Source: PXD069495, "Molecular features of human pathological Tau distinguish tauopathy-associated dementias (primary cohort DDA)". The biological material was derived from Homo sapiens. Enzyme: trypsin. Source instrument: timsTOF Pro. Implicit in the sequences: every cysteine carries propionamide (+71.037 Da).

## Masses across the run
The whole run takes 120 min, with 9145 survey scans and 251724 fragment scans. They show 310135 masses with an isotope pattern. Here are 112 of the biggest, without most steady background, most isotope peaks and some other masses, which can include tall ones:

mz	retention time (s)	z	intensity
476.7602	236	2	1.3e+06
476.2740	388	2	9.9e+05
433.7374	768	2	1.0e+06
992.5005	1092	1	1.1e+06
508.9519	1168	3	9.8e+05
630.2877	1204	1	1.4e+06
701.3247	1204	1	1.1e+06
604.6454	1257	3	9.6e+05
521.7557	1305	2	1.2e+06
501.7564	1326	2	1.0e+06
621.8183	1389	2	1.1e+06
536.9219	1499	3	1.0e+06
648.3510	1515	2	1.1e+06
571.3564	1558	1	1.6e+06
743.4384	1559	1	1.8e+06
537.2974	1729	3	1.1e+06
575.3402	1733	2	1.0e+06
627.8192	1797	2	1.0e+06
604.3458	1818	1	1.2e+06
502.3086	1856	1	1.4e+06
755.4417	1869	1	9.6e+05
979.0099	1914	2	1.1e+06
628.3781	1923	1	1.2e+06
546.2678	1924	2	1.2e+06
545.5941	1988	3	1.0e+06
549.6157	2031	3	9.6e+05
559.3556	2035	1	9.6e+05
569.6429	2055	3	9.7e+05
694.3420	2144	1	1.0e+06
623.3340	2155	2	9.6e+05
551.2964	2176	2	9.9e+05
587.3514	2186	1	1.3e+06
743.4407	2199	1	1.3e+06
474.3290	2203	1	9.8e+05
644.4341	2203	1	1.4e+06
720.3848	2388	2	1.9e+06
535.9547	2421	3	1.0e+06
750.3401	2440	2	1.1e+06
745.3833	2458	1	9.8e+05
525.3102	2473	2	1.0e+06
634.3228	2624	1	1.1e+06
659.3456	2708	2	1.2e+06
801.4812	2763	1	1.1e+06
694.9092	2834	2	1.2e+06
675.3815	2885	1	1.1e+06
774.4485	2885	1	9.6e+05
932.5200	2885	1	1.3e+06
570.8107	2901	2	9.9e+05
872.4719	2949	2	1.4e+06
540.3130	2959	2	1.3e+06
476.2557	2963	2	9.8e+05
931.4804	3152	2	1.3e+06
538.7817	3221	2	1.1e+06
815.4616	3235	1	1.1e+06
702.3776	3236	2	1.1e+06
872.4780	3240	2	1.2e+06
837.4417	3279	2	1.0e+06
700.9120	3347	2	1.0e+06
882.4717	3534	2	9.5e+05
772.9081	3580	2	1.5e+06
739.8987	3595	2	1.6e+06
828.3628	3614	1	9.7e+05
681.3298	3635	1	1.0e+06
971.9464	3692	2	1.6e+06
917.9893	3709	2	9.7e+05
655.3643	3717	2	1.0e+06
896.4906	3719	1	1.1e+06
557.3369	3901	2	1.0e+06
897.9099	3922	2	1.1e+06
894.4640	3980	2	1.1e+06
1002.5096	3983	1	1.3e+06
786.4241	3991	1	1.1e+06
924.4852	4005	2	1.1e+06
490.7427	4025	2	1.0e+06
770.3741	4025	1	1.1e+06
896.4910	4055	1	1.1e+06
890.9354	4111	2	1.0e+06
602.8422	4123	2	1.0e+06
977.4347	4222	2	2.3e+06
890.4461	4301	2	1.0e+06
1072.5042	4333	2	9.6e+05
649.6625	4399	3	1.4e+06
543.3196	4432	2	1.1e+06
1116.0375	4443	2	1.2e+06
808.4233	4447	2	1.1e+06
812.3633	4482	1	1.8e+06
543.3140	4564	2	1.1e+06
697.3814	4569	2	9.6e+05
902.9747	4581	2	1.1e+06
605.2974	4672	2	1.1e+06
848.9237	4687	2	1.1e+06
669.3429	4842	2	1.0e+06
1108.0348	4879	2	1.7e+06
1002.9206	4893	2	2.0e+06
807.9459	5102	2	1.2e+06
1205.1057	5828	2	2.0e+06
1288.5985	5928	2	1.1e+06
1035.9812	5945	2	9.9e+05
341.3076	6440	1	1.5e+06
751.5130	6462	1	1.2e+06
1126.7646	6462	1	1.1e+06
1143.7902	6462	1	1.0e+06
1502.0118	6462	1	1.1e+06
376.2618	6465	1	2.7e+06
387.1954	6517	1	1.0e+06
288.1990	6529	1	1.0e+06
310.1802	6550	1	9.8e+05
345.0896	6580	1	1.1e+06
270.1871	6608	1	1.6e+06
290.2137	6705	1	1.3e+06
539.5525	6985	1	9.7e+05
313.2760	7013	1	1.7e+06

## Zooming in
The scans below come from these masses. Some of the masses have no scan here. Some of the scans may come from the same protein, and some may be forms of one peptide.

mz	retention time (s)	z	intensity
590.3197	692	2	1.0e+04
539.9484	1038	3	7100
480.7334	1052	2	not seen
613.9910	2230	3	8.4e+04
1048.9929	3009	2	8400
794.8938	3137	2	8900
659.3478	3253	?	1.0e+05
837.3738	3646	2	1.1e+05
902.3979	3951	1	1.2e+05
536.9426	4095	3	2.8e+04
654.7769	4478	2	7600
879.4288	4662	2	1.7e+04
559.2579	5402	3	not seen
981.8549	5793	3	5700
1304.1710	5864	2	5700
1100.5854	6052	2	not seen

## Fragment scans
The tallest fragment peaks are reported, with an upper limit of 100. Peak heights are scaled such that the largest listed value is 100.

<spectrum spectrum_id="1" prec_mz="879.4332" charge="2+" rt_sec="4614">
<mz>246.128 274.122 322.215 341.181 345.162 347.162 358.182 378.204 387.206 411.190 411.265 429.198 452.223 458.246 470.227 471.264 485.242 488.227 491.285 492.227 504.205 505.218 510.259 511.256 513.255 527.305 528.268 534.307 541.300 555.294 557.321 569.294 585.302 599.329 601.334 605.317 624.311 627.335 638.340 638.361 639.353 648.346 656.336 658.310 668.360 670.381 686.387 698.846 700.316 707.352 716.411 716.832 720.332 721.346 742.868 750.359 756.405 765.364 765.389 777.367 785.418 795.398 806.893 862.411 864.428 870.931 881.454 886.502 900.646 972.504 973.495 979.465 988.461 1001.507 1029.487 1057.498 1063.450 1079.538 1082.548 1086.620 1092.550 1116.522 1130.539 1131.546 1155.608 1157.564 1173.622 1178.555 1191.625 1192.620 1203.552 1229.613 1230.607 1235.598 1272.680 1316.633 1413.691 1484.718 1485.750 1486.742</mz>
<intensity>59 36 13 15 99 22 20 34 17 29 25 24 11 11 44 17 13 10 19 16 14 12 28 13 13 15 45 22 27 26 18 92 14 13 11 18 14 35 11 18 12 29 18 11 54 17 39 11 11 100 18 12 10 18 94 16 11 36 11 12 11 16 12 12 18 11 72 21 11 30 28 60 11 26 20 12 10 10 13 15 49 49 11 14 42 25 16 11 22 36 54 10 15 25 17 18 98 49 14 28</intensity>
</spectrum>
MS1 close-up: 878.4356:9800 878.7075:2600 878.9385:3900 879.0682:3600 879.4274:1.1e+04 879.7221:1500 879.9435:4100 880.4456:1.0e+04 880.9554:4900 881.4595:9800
Assignments: 246.13 a2, 274.12 b2, 345.16 b3, 378.20 y4, 491.29 y5, 527.31 a5, 555.29 b5, 624.31 b6-H2O, 638.36 y6, 698.85 y13-NH3²⁺, 707.35 y13²⁺, 742.87 y14²⁺, 785.42 y7, 1029.49 y9, 1116.52 y10, 1203.55 y11, 1316.63 y12, 1413.69 y13, 1484.72 y14
Potential peptides:
  CVAPLSSEDFFLSGSK (prob. 0.99)

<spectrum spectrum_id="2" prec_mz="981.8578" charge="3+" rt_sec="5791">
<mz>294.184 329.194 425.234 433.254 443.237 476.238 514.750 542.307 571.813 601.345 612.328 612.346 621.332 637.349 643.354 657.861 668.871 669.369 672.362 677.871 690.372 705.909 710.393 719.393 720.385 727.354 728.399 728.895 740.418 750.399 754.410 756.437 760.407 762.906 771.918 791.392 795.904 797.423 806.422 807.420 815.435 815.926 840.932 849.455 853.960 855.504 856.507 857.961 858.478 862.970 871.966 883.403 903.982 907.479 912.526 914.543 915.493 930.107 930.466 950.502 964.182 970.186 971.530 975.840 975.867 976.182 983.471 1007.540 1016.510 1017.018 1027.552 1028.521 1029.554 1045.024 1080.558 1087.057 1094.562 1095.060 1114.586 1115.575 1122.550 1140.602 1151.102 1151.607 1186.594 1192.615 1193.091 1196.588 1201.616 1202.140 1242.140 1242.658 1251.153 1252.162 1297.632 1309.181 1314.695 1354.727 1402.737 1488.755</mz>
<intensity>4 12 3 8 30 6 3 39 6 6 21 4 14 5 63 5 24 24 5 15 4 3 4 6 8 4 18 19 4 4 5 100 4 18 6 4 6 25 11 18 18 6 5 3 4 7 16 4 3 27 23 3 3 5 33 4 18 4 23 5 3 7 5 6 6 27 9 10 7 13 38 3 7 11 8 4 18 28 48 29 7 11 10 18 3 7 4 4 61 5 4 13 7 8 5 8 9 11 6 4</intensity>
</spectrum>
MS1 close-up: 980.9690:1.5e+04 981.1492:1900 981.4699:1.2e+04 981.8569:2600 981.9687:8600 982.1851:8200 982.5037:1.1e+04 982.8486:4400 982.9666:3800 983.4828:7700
Assignments: 329.19 y3, 433.25 b3, 443.24 y4, 542.31 y5, 601.35 b5, 612.33 b11-H2O²⁺, 621.33 b11²⁺, 643.35 y6, 657.86 y13²⁺, 668.87 b12-H2O²⁺, 669.37 b12-NH3²⁺, 677.87 b12²⁺, 719.39 b13-H2O²⁺, 728.40 b13²⁺, 728.90 b13²⁺ iso1, 756.44 y7, 762.91 b14-H2O²⁺, 771.92 b14²⁺, 797.42 b7-H2O, 806.42 b15-H2O²⁺, 815.44 b7, 855.50 y8, 862.97 b16-H2O²⁺, 871.97 b16²⁺, 912.53 y9, 915.49 b17²⁺, 930.47 b8, 950.50 b18-NH3²⁺, 975.84 prec-H2O³⁺, 976.18 prec-NH3³⁺, 1007.54 y20²⁺, 1016.51 b19²⁺, 1017.02 b19²⁺ iso1, 1027.55 y10, 1045.02 b20²⁺, 1094.56 b21²⁺, 1095.06 b21²⁺ iso1, 1114.59 y11, 1140.60 b10, 1151.10 b22²⁺, 1151.61 b22²⁺ iso1, 1192.62 b23-H2O²⁺, 1193.09 b23-NH3²⁺, 1201.62 y12, 1242.14 b24-H2O²⁺, 1242.66 b24-NH3²⁺, 1251.15 b24²⁺, 1314.70 y13, 1354.73 b12, 1488.76 y15
Potential peptides:
  YRIPADVDPLTITSSLSSDGVLTVNGPR (prob. 0.99)

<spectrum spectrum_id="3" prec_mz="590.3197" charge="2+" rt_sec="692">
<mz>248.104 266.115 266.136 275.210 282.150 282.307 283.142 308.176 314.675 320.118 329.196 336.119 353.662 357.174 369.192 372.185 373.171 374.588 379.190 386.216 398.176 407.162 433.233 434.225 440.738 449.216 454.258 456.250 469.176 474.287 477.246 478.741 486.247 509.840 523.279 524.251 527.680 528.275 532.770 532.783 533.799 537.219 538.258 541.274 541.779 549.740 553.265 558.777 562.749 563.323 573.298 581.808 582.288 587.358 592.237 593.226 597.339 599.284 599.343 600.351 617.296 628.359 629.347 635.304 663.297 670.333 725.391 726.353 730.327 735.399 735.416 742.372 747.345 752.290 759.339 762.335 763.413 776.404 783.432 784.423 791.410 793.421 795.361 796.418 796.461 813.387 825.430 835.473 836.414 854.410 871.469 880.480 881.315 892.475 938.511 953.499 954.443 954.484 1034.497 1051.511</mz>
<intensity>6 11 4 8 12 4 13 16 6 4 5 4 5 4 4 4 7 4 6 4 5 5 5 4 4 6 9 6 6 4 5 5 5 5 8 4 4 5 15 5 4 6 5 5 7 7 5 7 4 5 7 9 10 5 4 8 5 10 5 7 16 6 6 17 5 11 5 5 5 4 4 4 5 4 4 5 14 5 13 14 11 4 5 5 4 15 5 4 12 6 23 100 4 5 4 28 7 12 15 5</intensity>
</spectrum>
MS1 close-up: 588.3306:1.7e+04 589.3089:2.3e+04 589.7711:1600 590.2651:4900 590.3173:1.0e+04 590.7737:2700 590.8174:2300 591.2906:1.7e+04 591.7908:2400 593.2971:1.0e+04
Assignments: 275.21 y2, 454.26 b4, 581.81 prec-NH3²⁺, 726.35 y5, 825.43 y6, 954.48 y7, 1034.50 y8-NH3, 1051.51 y8
Potential peptides:
  KPEVRT[+79.9663]NKK (prob. 0.35)
  NGKPISSSYVK (prob. 0.20)
  other (prob. 0.45)

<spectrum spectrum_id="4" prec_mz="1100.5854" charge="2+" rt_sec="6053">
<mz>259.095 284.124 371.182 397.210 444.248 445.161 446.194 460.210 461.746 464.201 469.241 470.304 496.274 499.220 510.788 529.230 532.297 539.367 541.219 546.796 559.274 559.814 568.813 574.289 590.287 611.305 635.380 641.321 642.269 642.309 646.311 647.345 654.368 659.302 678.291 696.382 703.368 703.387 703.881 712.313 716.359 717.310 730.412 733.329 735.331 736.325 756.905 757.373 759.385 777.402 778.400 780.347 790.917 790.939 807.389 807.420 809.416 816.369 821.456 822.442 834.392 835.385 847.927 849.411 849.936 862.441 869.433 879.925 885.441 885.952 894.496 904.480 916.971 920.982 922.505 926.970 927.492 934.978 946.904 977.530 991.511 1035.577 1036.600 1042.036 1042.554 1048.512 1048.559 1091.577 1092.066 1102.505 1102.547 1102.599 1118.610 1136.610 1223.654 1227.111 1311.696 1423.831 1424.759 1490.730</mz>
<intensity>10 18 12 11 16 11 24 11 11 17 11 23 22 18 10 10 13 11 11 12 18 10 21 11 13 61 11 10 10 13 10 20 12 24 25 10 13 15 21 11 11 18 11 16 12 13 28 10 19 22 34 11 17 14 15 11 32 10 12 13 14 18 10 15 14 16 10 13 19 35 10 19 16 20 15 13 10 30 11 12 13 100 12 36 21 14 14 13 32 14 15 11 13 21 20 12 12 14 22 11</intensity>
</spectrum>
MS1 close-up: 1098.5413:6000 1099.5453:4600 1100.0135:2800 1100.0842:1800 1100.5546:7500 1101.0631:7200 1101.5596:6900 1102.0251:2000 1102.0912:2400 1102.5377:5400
Assignments: 284.12 int. PAD, 397.21 b4, 470.30 y5-H2O, 496.27 b5, 611.31 b6, 759.39 y8-H2O, 777.40 y8, 821.46 b8, 894.50 a9, 904.48 b9-H2O, 922.51 b9, 977.53 y10, 1035.58 b10, 1091.58 prec-H2O²⁺, 1092.07 prec-NH3²⁺, 1118.61 b11-H2O, 1136.61 b11, 1223.65 b12
Potential peptides:
  IPADVDPLTITSSLSSDGVLTV (prob. 0.90)

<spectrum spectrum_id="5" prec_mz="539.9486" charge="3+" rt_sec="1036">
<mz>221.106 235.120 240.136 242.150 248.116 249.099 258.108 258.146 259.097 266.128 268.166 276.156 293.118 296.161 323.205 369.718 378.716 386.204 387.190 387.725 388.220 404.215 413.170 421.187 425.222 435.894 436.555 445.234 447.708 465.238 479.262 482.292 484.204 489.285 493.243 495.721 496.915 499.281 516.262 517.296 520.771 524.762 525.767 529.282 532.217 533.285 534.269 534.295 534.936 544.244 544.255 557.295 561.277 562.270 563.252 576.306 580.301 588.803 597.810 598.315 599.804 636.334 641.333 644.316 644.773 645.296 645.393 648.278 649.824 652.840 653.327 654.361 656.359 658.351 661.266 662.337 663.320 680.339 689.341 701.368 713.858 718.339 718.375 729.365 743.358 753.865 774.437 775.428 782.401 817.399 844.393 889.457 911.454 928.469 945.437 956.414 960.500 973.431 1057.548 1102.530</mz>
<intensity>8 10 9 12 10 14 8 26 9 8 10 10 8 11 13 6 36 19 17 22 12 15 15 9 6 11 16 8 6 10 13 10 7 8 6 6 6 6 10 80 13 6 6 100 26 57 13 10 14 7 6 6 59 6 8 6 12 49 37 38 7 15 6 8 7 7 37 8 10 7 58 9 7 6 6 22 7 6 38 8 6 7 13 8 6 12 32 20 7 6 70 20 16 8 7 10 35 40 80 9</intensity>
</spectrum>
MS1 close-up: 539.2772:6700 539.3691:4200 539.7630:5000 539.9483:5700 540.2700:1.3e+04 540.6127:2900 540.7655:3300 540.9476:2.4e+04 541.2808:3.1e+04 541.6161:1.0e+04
Assignments: 235.12 int. HP, 242.15 int. IQ, 258.11 int. QE, 258.15 y2-H2O, 268.17 a3, 276.16 y2, 296.16 b3, 323.21 y5²⁺, 378.72 y6-H2O²⁺, 386.20 y3-H2O, 387.19 y3-NH3, 387.73 y6²⁺, 404.22 y3, 413.17 int. PADE, 445.23 y7²⁺, 499.28 y4-H2O, 517.30 y4, 520.77 y9-NH3²⁺, 529.28 y9²⁺, 533.29 a5, 534.27 prec-NH3³⁺, 544.26 b5-NH3, 561.28 b5, 588.80 y10-H2O²⁺, 597.81 y10²⁺, 598.32 y10²⁺ iso1, 645.39 y5, 652.84 y11-H2O²⁺, 653.33 y11-NH3²⁺, 663.32 b12-NH3²⁺, 701.37 a7, 718.38 y12²⁺, 729.37 b7, 774.44 y6, 844.39 b8, 889.46 y7, 945.44 a9, 956.41 b9-NH3, 960.50 y8, 973.43 b9, 1057.55 y9
Potential peptides:
  [-18.0106]-EAIQHPADEKLQEK (prob. 0.70)
  other (prob. 0.30)

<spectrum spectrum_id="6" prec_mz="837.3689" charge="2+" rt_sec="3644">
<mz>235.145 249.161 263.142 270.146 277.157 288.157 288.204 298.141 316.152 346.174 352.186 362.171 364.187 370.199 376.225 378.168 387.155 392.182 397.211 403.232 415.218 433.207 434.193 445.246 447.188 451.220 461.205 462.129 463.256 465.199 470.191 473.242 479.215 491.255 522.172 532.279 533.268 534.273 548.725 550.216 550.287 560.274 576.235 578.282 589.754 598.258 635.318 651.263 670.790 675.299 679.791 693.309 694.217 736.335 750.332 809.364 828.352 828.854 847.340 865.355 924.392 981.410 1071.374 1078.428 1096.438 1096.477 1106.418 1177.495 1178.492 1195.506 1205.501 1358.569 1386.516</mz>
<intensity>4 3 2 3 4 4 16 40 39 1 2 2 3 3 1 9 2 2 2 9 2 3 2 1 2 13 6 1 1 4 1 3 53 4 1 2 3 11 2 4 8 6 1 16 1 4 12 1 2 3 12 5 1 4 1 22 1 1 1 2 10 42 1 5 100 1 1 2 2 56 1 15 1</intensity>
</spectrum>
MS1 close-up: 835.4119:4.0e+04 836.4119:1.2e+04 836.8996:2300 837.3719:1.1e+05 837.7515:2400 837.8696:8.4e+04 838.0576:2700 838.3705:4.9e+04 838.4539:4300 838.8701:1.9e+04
Assignments: 249.16 int. LY-CO, 277.16 int. LY, 288.16 a3, 288.20 y2, 298.14 b3-H2O, 316.15 b3, 346.17 int. SLY-H2O, 364.19 int. SLY, 376.23 int. LYV, 378.17 int. YVD, 403.23 y3, 451.22 a4, 461.21 b4-H2O, 462.13 int. DGDC, 463.26 int. SLYV, 479.22 b4, 522.17 int. DCTM, 534.27 y4, 548.73 y9²⁺, 550.29 a5, 560.27 b5-H2O, 578.28 b5, 589.75 y10-NH3²⁺, 598.26 y10²⁺, 635.32 y5, 670.79 y11-H2O²⁺, 675.30 b6-H2O, 679.79 y11²⁺, 693.31 b6, 736.34 y12²⁺, 750.33 b7, 809.36 y6, 828.35 prec-H2O²⁺, 828.85 prec-NH3²⁺, 847.34 b8-H2O, 865.36 b8, 924.39 y7, 981.41 y8, 1078.43 y9-H2O, 1096.44 y9, 1177.50 y10-H2O, 1178.49 y10-NH3, 1195.51 y10, 1358.57 y11, 1386.52 b12
Potential peptides:
  DSLYVDGDCTMDIR (prob. 0.99)

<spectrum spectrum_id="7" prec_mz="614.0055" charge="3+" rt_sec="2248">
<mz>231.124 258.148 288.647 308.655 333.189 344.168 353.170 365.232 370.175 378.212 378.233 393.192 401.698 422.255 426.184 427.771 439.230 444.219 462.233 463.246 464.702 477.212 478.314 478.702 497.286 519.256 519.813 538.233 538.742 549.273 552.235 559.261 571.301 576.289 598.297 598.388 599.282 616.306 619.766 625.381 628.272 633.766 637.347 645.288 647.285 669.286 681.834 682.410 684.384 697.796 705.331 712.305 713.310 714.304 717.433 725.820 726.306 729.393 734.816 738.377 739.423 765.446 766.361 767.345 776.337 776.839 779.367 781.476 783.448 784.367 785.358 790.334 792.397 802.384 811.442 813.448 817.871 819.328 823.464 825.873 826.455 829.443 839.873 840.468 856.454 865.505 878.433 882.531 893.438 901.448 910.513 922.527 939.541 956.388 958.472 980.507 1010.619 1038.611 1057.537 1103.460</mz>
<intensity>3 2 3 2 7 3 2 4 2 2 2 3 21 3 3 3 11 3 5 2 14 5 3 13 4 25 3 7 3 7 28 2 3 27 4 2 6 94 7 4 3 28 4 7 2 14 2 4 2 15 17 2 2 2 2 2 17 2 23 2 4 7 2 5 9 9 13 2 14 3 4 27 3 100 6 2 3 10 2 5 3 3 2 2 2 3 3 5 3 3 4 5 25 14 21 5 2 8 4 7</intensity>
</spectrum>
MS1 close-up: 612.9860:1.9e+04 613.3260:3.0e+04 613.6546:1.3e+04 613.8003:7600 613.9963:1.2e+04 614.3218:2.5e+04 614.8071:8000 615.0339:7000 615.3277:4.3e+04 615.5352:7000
Assignments: 288.65 y4²⁺, 333.19 b6-NH3²⁺, 344.17 y5-H2O²⁺, 353.17 y5²⁺, 365.23 b3, 401.70 y6²⁺, 439.23 y3, 478.31 b4, 497.29 int. HVLF, 519.81 b10²⁺, 559.26 y4-NH3, 571.30 y15³⁺, 576.29 y4, 625.38 b5, 628.27 int. PEHTY, 681.83 y12²⁺, 682.41 b6, 705.33 y5, 729.39 y13-H2O²⁺, 738.38 y13²⁺, 765.45 b7-H2O, 783.45 b7, 784.37 y6-H2O, 785.36 y6-NH3, 802.38 y6, 856.45 y15²⁺, 865.51 b8-NH3, 882.53 b8, 901.45 y7, 922.53 b9-NH3, 939.54 b9, 958.47 y8, 1010.62 a10, 1038.61 b10, 1057.54 y9
Potential peptides:
  KHVLFGTVGVPEHTYR (prob. 0.99)

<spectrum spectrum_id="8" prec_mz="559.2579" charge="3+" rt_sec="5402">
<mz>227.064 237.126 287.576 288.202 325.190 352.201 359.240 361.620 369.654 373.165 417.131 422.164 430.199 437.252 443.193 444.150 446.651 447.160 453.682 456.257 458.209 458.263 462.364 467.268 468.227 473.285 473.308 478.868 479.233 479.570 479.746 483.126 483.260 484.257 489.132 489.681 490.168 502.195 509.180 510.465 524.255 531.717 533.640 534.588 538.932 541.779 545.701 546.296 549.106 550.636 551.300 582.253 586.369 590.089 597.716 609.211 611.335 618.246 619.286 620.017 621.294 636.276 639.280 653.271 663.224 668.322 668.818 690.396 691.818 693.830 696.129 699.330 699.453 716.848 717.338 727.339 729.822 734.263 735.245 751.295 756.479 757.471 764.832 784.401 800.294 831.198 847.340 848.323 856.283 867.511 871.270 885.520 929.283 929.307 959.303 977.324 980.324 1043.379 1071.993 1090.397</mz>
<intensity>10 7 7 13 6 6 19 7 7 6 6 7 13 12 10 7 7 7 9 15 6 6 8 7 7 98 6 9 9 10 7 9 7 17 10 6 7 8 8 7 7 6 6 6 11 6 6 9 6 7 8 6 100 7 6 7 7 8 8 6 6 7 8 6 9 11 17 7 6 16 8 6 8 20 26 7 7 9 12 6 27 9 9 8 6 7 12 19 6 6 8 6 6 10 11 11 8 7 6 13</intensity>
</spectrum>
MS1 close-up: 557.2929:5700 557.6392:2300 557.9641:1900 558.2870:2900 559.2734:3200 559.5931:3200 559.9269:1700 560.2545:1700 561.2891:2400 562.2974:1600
Assignments: 227.06 b2-NH3, 288.20 y2, 359.24 y3, 456.26 y4-NH3, 473.29 y4, 586.37 y5, 639.28 b6, 668.32 y12²⁺, 668.82 y12²⁺ iso1, 699.45 y6, 716.85 y13²⁺, 756.48 y7, 959.30 b9-H2O, 977.32 b9, 1090.40 b10
Potential peptides:
  DQPPNSVEGLLNALR with an iron(III) ion in place of three protons (+52.911 Da) (unlocalised) (prob. 0.90)

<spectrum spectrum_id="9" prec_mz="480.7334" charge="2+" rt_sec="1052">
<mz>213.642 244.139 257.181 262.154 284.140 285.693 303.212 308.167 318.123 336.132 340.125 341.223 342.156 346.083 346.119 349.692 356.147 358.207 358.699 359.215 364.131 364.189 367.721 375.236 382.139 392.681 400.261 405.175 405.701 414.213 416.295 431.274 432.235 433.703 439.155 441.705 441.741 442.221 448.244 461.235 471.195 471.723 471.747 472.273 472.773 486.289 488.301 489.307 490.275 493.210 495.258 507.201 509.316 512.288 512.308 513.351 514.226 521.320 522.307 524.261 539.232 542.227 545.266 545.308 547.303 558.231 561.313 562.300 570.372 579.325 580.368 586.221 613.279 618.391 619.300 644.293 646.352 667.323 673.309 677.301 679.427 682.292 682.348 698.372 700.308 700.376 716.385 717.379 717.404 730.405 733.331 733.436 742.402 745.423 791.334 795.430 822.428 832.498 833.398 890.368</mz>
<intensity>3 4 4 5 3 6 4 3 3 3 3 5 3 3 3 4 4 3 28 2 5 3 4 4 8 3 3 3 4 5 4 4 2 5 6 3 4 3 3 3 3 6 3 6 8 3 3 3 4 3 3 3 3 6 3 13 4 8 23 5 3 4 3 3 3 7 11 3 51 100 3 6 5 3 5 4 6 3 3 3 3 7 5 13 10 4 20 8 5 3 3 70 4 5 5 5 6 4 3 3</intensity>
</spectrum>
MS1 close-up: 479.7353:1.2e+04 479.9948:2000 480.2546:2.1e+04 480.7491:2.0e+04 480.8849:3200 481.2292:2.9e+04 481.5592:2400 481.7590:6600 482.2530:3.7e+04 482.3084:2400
Assignments: 244.14 y2-H2O, 262.15 y2, 342.16 int. HGF, 349.69 y6-H2O²⁺, 358.21 y3-NH3, 358.70 y6²⁺, 364.13 b3-H2O, 375.24 y3, 382.14 b3, 414.21 y7-H2O²⁺, 439.16 b4, 471.72 prec-H2O²⁺, 522.31 y4, 558.23 a5, 561.31 y5-H2O, 562.30 y5-NH3, 579.33 y5, 586.22 b5, 698.37 y6-H2O, 716.39 y6
Potential peptides:
  DEHGFISR (prob. 0.98)

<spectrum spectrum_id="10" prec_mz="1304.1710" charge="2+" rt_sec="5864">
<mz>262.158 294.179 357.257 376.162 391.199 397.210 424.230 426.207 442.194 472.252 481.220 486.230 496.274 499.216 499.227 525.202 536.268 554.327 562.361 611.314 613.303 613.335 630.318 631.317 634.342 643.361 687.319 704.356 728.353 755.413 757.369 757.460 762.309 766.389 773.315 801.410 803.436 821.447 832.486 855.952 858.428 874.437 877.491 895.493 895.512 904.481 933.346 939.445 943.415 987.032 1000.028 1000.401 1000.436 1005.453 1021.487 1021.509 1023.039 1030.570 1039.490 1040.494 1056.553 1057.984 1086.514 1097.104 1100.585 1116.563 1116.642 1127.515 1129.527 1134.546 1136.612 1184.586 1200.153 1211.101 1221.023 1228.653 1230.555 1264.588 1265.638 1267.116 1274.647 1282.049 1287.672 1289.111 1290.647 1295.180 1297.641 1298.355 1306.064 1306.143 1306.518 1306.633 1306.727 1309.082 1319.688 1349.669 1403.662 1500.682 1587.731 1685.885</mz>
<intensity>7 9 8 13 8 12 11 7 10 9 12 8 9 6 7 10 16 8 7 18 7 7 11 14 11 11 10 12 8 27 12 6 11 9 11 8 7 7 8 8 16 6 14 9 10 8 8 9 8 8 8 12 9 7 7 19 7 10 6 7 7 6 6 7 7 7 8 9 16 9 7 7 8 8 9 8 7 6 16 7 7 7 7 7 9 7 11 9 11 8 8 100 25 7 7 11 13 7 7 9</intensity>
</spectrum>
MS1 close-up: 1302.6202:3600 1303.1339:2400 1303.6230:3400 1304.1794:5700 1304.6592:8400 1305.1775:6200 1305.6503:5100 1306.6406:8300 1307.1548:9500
Assignments: 397.21 b4, 426.21 y4, 496.27 b5, 611.31 b6, 803.44 b8-H2O, 821.45 b8, 877.49 y9-H2O, 895.49 y9, 904.48 b9-H2O, 1056.55 y21²⁺, 1136.61 b11, 1184.59 y12, 1295.18 prec-H2O²⁺, 1685.89 y17
Potential peptides:
  IPADVDPLTITSSLSSDGVLTVN[-17.0265]GPR (prob. 0.35)
  other (prob. 0.65)

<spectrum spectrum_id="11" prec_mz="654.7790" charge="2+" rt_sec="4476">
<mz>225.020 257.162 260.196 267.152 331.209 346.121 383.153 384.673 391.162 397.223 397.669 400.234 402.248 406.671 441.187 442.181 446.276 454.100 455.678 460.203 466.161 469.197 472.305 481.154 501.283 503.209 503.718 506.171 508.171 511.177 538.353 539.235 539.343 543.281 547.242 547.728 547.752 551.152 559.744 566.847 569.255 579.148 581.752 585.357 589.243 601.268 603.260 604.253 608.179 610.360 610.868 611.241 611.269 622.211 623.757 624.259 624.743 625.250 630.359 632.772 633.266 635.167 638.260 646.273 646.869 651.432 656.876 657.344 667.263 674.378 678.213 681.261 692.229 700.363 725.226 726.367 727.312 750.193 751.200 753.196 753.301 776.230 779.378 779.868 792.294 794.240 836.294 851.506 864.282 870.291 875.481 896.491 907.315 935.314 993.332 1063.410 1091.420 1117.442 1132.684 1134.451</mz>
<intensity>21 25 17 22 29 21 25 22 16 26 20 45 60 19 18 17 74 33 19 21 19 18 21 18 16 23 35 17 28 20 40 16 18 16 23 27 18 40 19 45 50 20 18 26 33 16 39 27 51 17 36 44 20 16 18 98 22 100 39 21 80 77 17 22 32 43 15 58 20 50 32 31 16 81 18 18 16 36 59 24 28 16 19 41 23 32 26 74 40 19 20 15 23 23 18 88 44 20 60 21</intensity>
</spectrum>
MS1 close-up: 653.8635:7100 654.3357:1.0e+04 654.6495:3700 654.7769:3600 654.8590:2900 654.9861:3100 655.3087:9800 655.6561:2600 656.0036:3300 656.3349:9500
Assignments: none made
Potential peptides: unidentified

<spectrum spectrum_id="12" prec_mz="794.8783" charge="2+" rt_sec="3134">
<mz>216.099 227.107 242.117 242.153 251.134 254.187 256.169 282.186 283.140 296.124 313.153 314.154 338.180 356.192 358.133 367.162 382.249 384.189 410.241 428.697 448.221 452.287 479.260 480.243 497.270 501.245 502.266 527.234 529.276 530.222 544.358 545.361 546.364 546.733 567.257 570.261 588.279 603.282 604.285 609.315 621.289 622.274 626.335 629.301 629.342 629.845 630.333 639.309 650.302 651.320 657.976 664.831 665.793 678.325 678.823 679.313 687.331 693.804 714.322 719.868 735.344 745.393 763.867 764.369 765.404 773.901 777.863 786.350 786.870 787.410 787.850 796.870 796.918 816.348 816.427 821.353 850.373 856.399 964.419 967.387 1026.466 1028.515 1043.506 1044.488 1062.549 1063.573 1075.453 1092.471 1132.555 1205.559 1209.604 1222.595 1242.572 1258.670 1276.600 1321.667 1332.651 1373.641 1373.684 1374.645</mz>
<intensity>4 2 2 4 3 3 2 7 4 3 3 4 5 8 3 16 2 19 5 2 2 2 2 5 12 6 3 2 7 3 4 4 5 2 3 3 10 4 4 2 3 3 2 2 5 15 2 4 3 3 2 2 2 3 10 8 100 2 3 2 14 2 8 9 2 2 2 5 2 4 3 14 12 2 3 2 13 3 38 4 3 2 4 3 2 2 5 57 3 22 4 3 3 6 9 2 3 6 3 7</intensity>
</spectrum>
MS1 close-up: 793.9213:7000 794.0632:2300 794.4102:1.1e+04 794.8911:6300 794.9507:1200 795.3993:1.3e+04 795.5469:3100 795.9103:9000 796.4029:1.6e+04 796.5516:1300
Assignments: 216.10 b2, 283.14 int. NPA, 296.12 b3-NH3, 313.15 b3, 338.18 y2, 356.19 a4, 358.13 int. QND, 367.16 b4-NH3, 384.19 b4, 410.24 int. PAIQ, 479.26 b5-H2O, 480.24 b5-NH3, 497.27 b5, 501.25 y3, 546.73 y8²⁺, 570.26 y4-H2O, 588.28 y4, 603.28 y9²⁺, 639.31 int. PAIQND, 678.33 y11-H2O²⁺, 678.82 y11-NH3²⁺, 687.33 y11²⁺, 735.34 y5, 786.35 prec-NH3²⁺, 850.37 y6, 964.42 y7, 1075.45 y8-NH3, 1092.47 y8, 1205.56 y9, 1276.60 y10, 1373.64 y11, 1374.65 y11 iso1
Potential peptides:
  TNPAIQNDFSYYR (prob. 0.99)

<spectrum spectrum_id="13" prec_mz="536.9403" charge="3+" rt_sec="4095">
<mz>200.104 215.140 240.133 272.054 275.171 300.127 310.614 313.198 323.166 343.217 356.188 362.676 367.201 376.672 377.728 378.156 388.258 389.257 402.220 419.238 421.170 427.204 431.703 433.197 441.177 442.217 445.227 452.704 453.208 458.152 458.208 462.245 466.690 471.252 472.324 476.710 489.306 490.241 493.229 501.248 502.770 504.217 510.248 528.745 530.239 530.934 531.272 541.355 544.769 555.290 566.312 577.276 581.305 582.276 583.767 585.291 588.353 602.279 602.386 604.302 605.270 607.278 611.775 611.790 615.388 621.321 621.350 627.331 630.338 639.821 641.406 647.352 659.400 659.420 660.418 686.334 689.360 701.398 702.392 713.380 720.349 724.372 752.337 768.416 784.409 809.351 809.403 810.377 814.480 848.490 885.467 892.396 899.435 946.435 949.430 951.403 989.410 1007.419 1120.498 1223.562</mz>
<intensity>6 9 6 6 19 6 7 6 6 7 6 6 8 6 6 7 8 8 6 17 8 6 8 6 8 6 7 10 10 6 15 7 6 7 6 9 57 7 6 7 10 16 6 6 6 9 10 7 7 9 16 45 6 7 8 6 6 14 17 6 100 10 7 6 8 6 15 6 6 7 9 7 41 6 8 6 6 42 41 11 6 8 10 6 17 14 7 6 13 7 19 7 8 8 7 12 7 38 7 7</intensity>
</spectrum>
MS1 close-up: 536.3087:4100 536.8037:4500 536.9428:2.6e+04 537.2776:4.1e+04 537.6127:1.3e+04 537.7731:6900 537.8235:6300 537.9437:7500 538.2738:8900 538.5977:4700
Assignments: 275.17 y3, 376.67 b6²⁺, 388.26 y4, 441.18 b4-NH3, 458.21 b4, 466.69 b8-H2O²⁺, 489.31 y5, 490.24 int. REGF, 502.77 y10²⁺, 504.22 b9²⁺, 530.93 prec-H2O³⁺, 531.27 prec-NH3³⁺, 577.28 a5, 602.28 b11-H2O²⁺, 602.39 y6, 605.27 b5, 641.41 y7-H2O, 659.40 y7, 752.34 b6, 989.41 b9-H2O, 1007.42 b9, 1120.50 b10
Potential peptides:
  DREGFFTN[-17.0265]GLTLGAK (prob. 0.75)
  other (prob. 0.25)

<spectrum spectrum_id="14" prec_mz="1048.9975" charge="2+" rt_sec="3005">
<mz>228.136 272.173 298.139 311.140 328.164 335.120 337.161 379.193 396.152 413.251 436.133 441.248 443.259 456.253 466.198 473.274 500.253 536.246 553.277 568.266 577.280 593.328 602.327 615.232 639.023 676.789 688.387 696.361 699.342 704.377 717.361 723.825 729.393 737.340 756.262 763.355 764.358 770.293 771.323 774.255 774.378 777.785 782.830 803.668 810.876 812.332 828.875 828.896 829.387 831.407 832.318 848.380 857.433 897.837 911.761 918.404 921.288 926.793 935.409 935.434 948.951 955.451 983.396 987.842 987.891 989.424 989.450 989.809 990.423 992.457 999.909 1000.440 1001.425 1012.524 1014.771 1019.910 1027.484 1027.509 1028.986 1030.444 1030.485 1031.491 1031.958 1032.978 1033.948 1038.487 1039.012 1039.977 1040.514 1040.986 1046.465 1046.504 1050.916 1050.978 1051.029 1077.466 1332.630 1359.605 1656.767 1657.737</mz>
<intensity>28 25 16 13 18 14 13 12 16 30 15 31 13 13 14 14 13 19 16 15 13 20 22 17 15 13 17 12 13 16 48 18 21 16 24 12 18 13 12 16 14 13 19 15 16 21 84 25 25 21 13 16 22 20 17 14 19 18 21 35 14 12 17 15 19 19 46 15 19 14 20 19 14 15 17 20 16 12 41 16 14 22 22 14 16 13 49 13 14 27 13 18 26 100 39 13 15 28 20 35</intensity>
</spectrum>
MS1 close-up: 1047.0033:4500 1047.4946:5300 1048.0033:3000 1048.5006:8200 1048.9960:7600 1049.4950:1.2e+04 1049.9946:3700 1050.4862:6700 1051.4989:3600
Assignments: 228.14 b2, 413.25 a4, 441.25 b4, 456.25 y4-NH3, 473.27 y4, 602.33 y5, 699.34 y6-H2O, 717.36 y6, 828.88 y15²⁺, 831.41 y7, 935.43 y17²⁺, 992.46 y18²⁺, 1038.49 b10, 1039.98 prec-H2O²⁺, 1359.61 y12, 1656.77 y15
Potential peptides:
  INNVPAEGENEVNN[+0.9840]ELANR (prob. 0.85)
  INNVPAEGENEVN[+0.9840]NELANR (prob. 0.05)

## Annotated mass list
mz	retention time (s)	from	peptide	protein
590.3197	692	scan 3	KPEVRT[+79.9663]NKK (only a guess)	DNAH14 (or a close relative), if the peptide is right
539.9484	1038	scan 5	[-18.0106]-EAIQHPADEKLQEK (uncertain)	CYRIB, if the peptide is right
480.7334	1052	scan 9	DEHGFISR	CRYAB (or a close relative)
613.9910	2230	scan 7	KHVLFGTVGVPEHTYR	THY1
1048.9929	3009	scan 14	INNVPAEGENEVNN[+0.9840]ELANR (site uncertain)	CYRIB
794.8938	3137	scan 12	TNPAIQNDFSYYR	CYRIB
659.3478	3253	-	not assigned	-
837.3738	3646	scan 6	DSLYVDGDCTMDIR	PFN2
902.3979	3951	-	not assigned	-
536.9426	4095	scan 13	DREGFFTN[-17.0265]GLTLGAK (uncertain)	PFN2, if the peptide is right
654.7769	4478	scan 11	not assigned	-
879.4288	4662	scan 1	CVAPLSSEDFFLSGSK	WDR81
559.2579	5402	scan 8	DQPPNSVEGLLNALR with an iron(III) ion in place of three protons (+52.911 Da) (unlocalised)	CYRIB
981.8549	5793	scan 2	YRIPADVDPLTITSSLSSDGVLTVNGPR	CRYAB
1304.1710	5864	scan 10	IPADVDPLTITSSLSSDGVLTVN[-17.0265]GPR (only a guess)	CRYAB, if the peptide is right
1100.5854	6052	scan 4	IPADVDPLTITSSLSSDGVLTV	CRYAB

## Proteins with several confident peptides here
- Scans 2, 4 and 9: 3 peptides of Alpha-crystallin B chain (CRYAB, P02511). These scans cover residues 109-116 and 122-149 of its 175 residues. 1 of the peptides could also come from a close relative. Scan 10 may belong here too.
- Scans 8, 12 and 14: 3 peptides of CYFIP-related Rac1 interactor B (CYRIB, Q9NUQ9). These scans cover residues 148-160, 168-186 and 290-304 of its 324 residues. Scan 5 may belong here too.